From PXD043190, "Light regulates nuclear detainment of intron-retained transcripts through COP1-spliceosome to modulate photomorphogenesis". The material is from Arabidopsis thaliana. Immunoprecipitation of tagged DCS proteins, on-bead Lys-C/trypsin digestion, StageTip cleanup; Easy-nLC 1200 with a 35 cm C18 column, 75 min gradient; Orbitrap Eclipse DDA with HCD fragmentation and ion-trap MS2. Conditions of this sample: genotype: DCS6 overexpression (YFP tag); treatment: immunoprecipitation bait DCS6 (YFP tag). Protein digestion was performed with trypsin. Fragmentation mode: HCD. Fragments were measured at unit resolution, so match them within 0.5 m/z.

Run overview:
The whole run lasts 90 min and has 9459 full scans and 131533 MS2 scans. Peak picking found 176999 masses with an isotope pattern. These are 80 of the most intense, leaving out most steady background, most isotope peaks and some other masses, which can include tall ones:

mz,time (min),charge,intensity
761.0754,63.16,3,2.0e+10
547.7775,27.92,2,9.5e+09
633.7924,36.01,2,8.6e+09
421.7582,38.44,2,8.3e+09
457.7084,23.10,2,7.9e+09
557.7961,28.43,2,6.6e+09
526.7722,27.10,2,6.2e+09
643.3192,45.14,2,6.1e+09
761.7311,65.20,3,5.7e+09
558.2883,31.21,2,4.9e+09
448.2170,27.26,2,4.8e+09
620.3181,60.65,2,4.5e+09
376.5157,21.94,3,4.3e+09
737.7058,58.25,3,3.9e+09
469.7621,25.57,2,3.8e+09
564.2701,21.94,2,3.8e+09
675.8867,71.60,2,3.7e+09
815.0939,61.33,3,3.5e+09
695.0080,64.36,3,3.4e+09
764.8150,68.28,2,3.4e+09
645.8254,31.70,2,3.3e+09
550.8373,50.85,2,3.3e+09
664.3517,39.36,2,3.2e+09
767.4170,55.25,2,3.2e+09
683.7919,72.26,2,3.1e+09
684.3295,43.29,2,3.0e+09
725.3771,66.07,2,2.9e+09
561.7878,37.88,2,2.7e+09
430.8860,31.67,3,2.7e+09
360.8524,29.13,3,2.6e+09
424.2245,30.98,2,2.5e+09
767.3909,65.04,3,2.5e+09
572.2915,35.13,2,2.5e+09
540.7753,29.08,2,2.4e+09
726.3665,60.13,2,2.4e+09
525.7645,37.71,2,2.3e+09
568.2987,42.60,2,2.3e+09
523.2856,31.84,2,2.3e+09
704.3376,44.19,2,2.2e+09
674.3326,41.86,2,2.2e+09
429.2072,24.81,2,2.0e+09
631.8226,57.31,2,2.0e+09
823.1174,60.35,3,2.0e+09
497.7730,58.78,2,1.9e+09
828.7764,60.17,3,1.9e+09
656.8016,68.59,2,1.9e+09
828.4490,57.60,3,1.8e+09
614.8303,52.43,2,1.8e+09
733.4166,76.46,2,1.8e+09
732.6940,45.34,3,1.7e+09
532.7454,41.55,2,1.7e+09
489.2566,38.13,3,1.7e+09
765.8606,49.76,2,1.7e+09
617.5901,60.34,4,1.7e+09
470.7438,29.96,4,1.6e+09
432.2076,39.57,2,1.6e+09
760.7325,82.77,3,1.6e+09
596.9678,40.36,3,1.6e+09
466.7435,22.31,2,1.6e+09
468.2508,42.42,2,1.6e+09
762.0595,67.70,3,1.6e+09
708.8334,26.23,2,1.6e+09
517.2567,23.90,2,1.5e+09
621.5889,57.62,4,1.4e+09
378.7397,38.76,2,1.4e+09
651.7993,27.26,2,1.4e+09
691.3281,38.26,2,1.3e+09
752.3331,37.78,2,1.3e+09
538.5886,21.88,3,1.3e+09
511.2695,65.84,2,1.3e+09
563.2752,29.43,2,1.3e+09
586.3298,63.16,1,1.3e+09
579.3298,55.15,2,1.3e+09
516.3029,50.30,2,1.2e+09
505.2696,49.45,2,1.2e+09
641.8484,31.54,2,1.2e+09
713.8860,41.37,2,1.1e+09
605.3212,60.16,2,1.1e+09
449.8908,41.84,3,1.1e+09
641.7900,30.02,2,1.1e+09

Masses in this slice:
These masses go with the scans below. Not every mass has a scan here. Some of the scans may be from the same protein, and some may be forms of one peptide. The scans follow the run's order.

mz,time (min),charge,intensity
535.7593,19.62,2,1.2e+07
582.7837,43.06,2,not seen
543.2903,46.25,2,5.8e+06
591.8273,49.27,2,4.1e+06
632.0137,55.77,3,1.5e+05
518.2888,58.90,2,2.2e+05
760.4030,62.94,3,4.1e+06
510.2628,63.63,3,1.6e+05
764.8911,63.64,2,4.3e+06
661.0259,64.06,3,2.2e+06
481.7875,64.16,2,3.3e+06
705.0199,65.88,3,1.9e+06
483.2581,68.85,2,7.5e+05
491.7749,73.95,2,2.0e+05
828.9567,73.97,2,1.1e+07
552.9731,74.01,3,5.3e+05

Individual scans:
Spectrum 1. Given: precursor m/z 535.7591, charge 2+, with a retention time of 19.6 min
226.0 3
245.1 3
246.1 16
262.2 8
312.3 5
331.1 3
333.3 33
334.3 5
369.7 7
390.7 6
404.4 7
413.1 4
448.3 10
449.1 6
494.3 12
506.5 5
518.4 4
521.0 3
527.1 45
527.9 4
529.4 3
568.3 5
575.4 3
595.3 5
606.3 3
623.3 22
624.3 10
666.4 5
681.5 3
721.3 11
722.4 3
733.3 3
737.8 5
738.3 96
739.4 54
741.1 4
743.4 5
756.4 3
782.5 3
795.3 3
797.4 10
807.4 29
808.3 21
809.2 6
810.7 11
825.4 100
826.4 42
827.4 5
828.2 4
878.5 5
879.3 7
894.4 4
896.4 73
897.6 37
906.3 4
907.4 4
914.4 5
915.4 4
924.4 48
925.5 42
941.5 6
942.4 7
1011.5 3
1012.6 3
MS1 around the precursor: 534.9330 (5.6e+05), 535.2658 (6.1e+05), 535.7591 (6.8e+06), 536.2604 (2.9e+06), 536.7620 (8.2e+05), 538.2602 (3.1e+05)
Leading candidate: EDGEHLSGVK (prob. 0.60); or something unlisted (prob. 0.40)
Ion assignments:
mz,ion
825.4,b_8
924.4,b_9
527.1,p-H2O 2+
826.4,y_8
807.4,b_8-H2O
623.3,y_6-NH3
246.1,y_2
624.3,y_6-NH3 13C
797.4,a_8
941.5,y_9
827.4,y_8 13C
568.3,b_5
906.3,b_9-H2O
413.1,b_4-H2O
245.1,b_2

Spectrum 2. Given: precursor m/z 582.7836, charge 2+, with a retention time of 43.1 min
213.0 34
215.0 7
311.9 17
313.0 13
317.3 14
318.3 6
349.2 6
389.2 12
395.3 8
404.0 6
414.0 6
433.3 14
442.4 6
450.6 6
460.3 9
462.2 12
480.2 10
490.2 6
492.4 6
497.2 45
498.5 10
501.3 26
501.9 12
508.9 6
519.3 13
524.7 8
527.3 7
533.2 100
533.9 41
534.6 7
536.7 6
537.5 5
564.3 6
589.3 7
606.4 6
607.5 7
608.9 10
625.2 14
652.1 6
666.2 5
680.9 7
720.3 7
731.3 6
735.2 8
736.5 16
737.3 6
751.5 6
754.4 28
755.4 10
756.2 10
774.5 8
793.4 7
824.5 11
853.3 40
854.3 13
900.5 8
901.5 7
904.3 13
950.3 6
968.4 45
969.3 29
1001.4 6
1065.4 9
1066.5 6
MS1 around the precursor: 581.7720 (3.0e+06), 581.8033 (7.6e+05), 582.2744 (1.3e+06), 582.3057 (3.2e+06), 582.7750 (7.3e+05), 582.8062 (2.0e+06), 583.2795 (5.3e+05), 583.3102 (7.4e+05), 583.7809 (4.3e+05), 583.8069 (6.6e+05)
Leading candidate: VPDVEKPSFM[Oxidation] (prob. 0.99)
Ion assignments:
mz,ion
533.2,y_9 2+
968.4,y_8
497.2,y_4
853.3,y_7
969.3,y_8 13C
754.4,y_6
625.2,y_5
313.0,y_2
854.3,y_7 13C
480.2,y_4-NH3
755.4,y_6 13C
1065.4,y_9
1066.5,y_9 13C
950.3,y_8-H2O

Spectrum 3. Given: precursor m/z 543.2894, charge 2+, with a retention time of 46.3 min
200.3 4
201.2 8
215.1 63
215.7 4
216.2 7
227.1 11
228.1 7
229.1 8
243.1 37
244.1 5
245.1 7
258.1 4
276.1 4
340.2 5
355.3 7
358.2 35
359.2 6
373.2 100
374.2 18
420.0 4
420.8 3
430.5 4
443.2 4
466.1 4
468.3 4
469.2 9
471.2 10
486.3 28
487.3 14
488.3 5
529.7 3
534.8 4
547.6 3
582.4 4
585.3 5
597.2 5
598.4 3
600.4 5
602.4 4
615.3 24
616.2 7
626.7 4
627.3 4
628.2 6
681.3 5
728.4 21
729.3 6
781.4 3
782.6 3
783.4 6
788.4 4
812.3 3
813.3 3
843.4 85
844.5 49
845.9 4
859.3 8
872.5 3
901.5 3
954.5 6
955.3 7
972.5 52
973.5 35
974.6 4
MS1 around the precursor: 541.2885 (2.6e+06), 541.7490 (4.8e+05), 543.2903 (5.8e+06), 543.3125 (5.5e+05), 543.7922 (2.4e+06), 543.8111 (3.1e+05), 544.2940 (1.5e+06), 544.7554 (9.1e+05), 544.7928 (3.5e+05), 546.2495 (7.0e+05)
Leading candidate: IEDIELPEK (prob. 0.99)
Ion assignments:
mz,ion
373.2,y_3
843.4,y_7
215.1,a_2
972.5,y_8
844.5,y_7 13C
243.1,b_2
973.5,y_8 13C
358.2,b_3
486.3,y_4
615.3,y_5
728.4,y_6
374.2,y_3 13C
471.2,b_4
355.3,y_3-H2O
616.2,y_5 13C
359.2,b_3 13C
729.3,y_6 13C
954.5,y_8-H2O
340.2,b_3-H2O
600.4,b_5
597.2,y_5-H2O
276.1,y_2
468.3,y_4-H2O

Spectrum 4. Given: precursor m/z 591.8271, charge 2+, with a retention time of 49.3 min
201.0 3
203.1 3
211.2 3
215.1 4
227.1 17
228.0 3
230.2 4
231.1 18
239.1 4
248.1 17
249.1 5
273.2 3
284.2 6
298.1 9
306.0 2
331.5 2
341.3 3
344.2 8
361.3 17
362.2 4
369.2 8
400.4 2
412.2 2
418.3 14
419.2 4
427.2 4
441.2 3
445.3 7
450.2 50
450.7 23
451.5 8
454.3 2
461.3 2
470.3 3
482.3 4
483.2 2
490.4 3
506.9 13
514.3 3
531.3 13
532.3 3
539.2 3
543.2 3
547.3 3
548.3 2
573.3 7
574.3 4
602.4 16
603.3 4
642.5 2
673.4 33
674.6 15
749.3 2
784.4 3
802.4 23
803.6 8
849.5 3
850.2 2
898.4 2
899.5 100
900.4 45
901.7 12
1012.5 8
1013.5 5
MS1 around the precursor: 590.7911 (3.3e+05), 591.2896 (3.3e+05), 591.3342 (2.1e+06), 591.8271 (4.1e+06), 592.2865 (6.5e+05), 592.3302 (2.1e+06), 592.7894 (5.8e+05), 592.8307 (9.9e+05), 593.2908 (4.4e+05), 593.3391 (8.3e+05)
Leading candidate: AVLPEAALGADR (prob. 0.99)
Ion assignments:
mz,ion
899.5,y_9
450.2,y_9 2+
900.4,y_9 13C
673.4,y_7
802.4,y_8
361.3,y_3
602.4,y_6
674.6,y_7 13C
418.3,y_4
531.3,y_5
506.9,y_10 2+
344.2,y_3-NH3
1012.5,y_10
284.2,b_3
1013.5,y_10 13C
482.3,a_5
603.3,y_6 13C
362.2,y_3 13C
419.2,y_4 13C
273.2,y_2-NH3
784.4,y_8-H2O
532.3,y_5 13C
514.3,y_5-NH3

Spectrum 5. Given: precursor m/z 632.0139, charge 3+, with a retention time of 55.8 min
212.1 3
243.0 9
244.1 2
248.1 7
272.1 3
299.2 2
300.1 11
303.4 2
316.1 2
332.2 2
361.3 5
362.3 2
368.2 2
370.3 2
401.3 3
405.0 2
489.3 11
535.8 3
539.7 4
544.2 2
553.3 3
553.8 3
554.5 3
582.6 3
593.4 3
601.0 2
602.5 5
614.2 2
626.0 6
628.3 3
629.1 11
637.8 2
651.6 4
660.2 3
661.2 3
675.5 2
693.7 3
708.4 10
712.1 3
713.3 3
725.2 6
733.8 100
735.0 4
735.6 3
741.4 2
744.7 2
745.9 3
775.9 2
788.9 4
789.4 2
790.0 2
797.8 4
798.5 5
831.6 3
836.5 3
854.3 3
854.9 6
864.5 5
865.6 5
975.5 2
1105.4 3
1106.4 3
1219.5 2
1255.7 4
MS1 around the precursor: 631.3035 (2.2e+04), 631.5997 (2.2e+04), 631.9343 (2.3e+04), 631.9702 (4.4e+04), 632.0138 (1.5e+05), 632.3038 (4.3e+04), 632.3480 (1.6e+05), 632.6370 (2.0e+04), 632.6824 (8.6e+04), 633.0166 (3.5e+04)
Leading candidate: GELEPIADRPVDIQLTK (prob. 0.99)
Ion assignments:
mz,ion
733.8,y_13 2+
489.3,y_4
300.1,b_3
248.1,y_2
602.5,y_5
361.3,y_3
797.8,y_14 2+
1255.7,y_11
539.7,b_10 2+
628.3,y_11 2+
272.1,a_3

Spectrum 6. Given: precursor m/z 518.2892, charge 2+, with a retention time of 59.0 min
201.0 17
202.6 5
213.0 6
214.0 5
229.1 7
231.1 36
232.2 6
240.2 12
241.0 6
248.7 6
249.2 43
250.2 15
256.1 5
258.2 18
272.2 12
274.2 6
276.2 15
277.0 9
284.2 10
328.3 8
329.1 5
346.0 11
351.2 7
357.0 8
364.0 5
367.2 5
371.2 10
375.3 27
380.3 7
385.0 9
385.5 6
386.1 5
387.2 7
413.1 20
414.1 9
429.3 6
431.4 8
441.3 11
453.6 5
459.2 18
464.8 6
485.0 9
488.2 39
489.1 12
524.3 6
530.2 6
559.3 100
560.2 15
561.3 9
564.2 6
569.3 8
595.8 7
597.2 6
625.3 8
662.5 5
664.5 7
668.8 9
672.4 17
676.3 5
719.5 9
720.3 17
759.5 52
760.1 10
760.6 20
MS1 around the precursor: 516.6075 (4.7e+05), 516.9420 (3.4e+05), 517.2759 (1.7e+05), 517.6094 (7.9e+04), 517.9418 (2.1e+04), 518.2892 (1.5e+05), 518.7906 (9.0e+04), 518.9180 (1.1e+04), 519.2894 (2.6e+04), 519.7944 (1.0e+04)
Leading candidate: EFSLAIVEK (prob. 0.99)
Ion assignments:
mz,ion
559.3,y_5
759.5,y_7
249.2,a_2
488.2,y_4
375.3,y_3
258.2,y_2-H2O
459.2,b_4-H2O
672.4,y_6
276.2,y_2
560.2,y_5 13C
489.1,y_4 13C
346.0,b_3-H2O
530.2,b_5-H2O

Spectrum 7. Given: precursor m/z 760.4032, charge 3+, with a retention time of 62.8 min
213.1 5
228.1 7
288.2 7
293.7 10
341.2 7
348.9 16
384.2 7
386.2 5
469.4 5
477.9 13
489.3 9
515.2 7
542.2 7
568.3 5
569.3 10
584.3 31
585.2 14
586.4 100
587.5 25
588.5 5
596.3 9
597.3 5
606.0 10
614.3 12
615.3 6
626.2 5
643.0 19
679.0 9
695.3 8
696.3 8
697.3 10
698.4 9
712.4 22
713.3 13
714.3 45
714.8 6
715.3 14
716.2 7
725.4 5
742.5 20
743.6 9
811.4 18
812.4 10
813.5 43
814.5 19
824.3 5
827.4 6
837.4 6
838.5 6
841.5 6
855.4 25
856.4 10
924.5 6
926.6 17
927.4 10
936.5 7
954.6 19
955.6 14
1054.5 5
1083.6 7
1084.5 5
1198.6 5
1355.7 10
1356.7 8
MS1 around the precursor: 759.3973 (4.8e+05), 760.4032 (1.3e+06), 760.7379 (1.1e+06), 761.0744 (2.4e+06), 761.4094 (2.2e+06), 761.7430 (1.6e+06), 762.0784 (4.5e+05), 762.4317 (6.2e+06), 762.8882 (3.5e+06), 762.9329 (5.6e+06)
Leading candidate: unknown

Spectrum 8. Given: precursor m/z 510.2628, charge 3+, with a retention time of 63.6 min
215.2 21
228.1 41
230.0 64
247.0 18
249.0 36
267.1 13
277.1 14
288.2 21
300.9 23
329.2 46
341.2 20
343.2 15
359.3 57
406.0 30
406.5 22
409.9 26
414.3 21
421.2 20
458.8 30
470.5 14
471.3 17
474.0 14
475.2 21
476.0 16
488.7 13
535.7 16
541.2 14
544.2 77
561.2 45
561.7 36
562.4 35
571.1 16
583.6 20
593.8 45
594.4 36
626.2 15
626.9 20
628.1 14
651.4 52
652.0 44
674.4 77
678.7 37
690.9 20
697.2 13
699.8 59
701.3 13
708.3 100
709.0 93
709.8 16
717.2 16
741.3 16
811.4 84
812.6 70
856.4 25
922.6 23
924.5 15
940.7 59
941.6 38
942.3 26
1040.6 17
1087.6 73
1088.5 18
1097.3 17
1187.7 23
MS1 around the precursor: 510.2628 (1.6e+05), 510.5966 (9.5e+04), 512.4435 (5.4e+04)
Leading candidate: INDVFEHISDALR (prob. 0.99)
Ion assignments:
mz,ion
708.3,y_12 2+
811.4,y_7
544.2,y_9 2+
674.4,y_6
1087.6,y_9
940.7,y_8
359.3,y_3
651.4,y_11 2+
561.2,y_5
593.8,y_10 2+
228.1,b_2
941.6,y_8 13C
406.0,y_7 2+
288.2,y_2
341.2,y_3-H2O
1088.5,y_9 13C
343.2,b_3
474.0,y_4

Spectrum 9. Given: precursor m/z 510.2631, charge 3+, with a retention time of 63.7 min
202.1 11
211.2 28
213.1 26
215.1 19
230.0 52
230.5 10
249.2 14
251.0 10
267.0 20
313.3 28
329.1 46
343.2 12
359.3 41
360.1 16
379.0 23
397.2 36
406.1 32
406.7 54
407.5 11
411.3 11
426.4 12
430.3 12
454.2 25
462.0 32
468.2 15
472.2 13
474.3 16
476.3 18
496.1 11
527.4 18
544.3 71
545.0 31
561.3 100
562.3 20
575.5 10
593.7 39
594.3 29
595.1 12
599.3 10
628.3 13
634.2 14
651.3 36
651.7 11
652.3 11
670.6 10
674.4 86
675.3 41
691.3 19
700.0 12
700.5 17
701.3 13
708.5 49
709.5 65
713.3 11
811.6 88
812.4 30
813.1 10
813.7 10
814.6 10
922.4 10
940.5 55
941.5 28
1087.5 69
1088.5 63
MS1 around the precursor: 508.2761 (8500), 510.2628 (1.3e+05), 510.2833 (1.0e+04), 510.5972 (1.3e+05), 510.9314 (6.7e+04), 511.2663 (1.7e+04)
The same precursor as scan 8 and at about the same time. Shared peaks include that scan's y_6, y_7, y_8, y_9, y_9 2+, y_10 2+, y_11 2+ and y_12 2+.
Leading candidate: INDVFEHISDALR (prob. 0.99)
Ion assignments:
mz,ion
561.3,y_5
811.6,y_7
674.4,y_6
544.3,y_9 2+
1087.5,y_9
940.5,y_8
406.7,y_7 2+
708.5,y_12 2+
359.3,y_3
675.3,y_6 13C
593.7,y_10 2+
651.3,y_11 2+
812.4,y_7 13C
941.5,y_8 13C
211.2,b_2-NH3
562.3,y_5 13C
474.3,y_4
343.2,b_3

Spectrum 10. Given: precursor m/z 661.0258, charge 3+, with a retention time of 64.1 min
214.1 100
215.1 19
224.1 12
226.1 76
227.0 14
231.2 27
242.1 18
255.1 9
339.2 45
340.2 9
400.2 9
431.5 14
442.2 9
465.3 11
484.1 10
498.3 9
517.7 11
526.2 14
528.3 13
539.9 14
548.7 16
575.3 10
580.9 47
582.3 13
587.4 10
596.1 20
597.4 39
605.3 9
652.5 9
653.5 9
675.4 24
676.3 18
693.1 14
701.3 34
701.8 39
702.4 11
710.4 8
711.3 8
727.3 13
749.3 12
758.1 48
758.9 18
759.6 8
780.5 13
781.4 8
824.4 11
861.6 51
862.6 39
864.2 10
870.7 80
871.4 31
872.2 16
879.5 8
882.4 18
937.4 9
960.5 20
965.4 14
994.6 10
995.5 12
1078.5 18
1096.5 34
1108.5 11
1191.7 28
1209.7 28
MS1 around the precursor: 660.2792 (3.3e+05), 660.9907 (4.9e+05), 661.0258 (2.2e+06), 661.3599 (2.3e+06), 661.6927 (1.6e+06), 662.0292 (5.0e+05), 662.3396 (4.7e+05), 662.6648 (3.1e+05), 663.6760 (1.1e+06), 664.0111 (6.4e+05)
Leading candidate: QIPQLPNTEVWFQRPK (prob. 0.99)
Ion assignments:
mz,ion
214.1,a_2
870.7,y_14 2+
226.1,y_2-H2O
861.6,y_6
758.1,y_12 2+
580.9,y_14 3+
339.2,b_3
701.8,y_11 2+
675.4,y_5
596.1,y_9 2+
960.5,y_7
242.1,b_2
431.5,y_6 2+
528.3,y_4
727.3,b_12 2+
400.2,y_3

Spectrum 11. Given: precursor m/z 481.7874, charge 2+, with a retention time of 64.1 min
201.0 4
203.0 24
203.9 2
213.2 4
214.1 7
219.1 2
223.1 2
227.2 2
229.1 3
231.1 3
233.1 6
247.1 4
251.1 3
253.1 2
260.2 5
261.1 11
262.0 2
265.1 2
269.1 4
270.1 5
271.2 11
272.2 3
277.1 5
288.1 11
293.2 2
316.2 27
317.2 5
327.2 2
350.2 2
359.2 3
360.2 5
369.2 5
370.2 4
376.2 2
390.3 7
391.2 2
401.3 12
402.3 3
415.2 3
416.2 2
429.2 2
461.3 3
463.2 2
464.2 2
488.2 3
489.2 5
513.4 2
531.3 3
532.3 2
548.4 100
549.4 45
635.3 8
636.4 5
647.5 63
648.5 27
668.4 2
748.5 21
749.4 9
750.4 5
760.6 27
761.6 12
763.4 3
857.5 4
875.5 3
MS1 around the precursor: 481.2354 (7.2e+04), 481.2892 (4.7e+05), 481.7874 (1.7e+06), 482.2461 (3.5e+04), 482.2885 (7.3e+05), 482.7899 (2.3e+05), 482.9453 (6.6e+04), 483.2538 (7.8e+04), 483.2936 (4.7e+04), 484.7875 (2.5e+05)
Leading candidate: SDLVFIIR (prob. 0.99)
Ion assignments:
mz,ion
548.4,y_4
647.5,y_5
549.4,y_4 13C
648.5,y_5 13C
760.6,y_6
316.2,b_3
203.0,b_2
401.3,y_3
761.6,y_6 13C
271.2,y_2-NH3
288.1,a_3 or y_2
857.5,y_7-H2O
531.3,y_4-NH3
402.3,y_3 13C
875.5,y_7
415.2,b_4

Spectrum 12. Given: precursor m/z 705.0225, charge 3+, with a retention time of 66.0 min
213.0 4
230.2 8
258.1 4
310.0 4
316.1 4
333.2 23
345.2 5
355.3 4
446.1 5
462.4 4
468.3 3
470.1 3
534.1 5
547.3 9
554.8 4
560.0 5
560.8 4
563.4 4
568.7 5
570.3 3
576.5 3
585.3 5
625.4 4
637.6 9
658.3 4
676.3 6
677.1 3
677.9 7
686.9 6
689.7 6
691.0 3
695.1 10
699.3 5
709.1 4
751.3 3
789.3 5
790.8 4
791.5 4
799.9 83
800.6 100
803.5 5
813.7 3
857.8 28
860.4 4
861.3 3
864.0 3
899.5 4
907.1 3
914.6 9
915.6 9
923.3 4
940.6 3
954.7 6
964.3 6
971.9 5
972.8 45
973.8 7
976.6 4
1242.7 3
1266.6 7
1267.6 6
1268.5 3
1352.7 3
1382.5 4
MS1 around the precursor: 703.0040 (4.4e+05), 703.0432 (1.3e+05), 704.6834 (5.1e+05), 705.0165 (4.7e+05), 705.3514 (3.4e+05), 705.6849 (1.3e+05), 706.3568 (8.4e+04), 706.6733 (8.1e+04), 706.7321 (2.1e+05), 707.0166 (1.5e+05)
Leading candidate: GLDNDPLDREQAIETLWK (prob. 0.99)
Ion assignments:
mz,ion
799.9,y_13 2+
857.8,y_14 2+
333.2,y_2
695.1,y_11 2+
547.3,y_4
637.6,y_10 2+
914.6,y_15 2+
676.3,y_5
971.9,y_16 2+
789.3,y_6
658.3,y_5-H2O
860.4,y_7
563.4,b_10 2+
751.3,y_12 2+

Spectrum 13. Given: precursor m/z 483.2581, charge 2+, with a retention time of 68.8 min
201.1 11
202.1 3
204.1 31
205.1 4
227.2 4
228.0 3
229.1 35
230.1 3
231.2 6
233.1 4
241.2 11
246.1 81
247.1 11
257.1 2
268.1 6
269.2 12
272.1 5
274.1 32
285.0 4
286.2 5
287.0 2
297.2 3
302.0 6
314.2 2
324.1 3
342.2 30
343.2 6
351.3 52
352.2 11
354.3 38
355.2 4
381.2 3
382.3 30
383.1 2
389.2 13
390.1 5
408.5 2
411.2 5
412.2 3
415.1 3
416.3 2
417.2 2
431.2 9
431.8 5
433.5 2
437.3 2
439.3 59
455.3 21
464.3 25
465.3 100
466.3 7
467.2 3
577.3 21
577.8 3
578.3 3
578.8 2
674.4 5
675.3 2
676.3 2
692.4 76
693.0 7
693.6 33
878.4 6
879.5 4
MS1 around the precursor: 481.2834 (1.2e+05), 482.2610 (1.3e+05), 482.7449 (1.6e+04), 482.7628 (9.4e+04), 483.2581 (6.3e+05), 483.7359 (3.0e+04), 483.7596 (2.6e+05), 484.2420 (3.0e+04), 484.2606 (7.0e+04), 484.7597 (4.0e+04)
Leading candidate: SWDLLFGK (prob. 0.99)
Ion assignments:
mz,ion
246.1,a_2
692.4,y_6
351.3,y_3
274.1,b_2
204.1,y_2
464.3,y_4
577.3,y_5
389.2,b_3
352.2,y_3 13C
878.4,y_7
674.4,y_6-H2O
879.5,y_7 13C

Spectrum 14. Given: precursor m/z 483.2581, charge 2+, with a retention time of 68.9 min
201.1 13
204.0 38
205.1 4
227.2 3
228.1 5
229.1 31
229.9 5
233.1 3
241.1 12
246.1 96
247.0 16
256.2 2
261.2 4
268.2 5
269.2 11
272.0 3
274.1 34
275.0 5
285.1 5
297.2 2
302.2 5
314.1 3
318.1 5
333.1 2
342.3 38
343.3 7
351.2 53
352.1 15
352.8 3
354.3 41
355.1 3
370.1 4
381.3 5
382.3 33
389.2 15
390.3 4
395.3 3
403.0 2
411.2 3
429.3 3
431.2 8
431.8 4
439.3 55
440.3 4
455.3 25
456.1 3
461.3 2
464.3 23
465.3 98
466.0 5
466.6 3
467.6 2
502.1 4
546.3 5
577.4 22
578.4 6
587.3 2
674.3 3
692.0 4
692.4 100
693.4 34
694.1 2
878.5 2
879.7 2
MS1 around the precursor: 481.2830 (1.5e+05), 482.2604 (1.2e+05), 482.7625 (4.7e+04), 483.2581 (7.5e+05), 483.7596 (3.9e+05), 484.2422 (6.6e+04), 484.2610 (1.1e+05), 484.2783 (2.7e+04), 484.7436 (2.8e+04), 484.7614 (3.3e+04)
The same precursor as scan 13 and at about the same time. The peaks in common include that scan's b_2, b_3, y_2, y_3, y_4, y_5, y_6 and y_7.
Leading candidate: SWDLLFGK (prob. 0.99)
Ion assignments:
mz,ion
692.4,y_6
246.1,a_2
351.2,y_3
204.0,y_2
693.4,y_6 13C
274.1,b_2
464.3,y_4
577.4,y_5
389.2,b_3
352.1,y_3 13C
578.4,y_5 13C
390.3,b_3 13C
587.3,a_5
878.5,y_7

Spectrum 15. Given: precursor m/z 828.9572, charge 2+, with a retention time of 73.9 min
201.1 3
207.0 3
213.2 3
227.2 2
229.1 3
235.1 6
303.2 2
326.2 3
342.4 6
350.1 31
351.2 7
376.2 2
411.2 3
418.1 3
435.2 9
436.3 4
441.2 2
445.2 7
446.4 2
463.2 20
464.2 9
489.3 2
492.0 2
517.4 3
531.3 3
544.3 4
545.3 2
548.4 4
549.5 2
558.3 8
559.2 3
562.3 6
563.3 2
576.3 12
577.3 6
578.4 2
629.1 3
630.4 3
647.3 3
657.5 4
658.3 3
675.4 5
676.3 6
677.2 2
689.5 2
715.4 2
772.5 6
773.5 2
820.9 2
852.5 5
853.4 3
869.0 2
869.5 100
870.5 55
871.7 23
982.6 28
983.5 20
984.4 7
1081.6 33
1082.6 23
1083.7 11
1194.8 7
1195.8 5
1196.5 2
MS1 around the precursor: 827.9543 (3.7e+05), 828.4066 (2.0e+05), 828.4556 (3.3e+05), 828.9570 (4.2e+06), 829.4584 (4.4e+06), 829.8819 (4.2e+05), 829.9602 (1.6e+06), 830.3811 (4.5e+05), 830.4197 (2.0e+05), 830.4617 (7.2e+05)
Leading candidate: SFDLIVLPGGLNGAQR (prob. 0.99)
Ion assignments:
mz,ion
869.5,y_9
870.5,y_9 13C
1081.6,y_11
350.1,b_3
982.6,y_10
1082.6,y_11 13C
983.5,y_10 13C
463.2,b_4
576.3,b_5
435.2,a_4 or y_9 2+
558.3,b_5-H2O
1194.8,y_12
445.2,b_4-H2O
351.2,b_3 13C
577.3,b_5 13C
235.1,b_2
772.5,y_8
675.4,b_6
1195.8,y_12 13C
852.5,y_9-NH3
548.4,a_5
657.5,b_6-H2O
647.3,a_6
853.4,y_9-NH3 13C
559.2,b_5-H2O 13C
715.4,y_7
545.3,y_5
303.2,y_2
446.4,b_4-H2O 13C
773.5,y_8 13C

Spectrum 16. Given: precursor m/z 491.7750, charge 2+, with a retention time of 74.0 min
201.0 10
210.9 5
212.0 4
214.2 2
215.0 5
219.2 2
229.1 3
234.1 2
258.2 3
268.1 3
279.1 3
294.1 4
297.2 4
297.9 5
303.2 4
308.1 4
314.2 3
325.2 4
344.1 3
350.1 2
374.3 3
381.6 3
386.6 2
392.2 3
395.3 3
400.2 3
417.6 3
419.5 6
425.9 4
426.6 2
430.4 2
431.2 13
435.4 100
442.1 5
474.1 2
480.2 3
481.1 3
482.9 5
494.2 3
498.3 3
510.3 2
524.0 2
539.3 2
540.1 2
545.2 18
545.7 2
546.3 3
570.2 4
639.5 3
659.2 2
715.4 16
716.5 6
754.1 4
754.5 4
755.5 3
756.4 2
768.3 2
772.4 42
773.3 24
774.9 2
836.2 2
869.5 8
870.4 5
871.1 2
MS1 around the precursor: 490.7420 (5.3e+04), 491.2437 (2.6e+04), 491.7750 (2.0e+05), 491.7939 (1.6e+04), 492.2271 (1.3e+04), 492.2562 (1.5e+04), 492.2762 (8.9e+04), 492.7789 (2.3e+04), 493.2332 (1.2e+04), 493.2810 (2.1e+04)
Compared with scan 15, this peptide measures about 674.36 Da lighter. The two peak together, so the shorter may have broken off the longer in the ion source. Recurring here: that scan's y_2, y_5, y_7, y_8 and y_9.
Leading candidate: LPGGLNGAQR (prob. 0.99)
Ion assignments:
mz,ion
435.4,y_9 2+
772.4,y_8
773.3,y_8 13C
545.2,y_5
715.4,y_7
431.2,y_4
869.5,y_9
716.5,y_7 13C
870.4,y_9 13C
297.2,a_4
303.2,y_2
325.2,b_4
374.3,y_3
268.1,b_3

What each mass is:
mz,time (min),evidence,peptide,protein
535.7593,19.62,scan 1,EDGEHLSGVK (uncertain),"DOT2, if the peptide is right"
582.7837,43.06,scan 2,VPDVEKPSFM[Oxidation],FNRL
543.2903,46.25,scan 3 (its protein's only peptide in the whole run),IEDIELPEK,PRMT14 (rests on one peptide)
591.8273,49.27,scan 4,AVLPEAALGADR,At4g34730
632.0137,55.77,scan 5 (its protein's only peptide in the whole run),GELEPIADRPVDIQLTK,SAC3B (rests on one peptide)
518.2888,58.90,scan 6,EFSLAIVEK,DJ1A
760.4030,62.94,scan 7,unknown,-
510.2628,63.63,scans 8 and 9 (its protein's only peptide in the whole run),INDVFEHISDALR,MPK18 (rests on one peptide)
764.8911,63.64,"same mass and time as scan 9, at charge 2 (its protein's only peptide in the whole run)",INDVFEHISDALR,MPK18 (rests on one peptide)
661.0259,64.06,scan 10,QIPQLPNTEVWFQRPK,HISN1A (or a close relative)
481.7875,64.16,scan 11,SDLVFIIR,RPL7A
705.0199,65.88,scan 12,GLDNDPLDREQAIETLWK,"phosphoglucomutase (alpha-D-glucose-1,6-bisphosphate-dependent) (A0A7G2DSK9)"
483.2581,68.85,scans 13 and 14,SWDLLFGK,T21P5.25
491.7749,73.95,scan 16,LPGGLNGAQR,DJ1A
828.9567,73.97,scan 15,SFDLIVLPGGLNGAQR,DJ1A
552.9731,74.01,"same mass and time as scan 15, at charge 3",SFDLIVLPGGLNGAQR,DJ1A

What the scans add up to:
- Scans 6, 15 and 16: 3 peptides of Protein DJ-1 homolog A (DJ1A, Q9FPF0). These scans cover residues 273-288 and 368-376 of its 392 residues.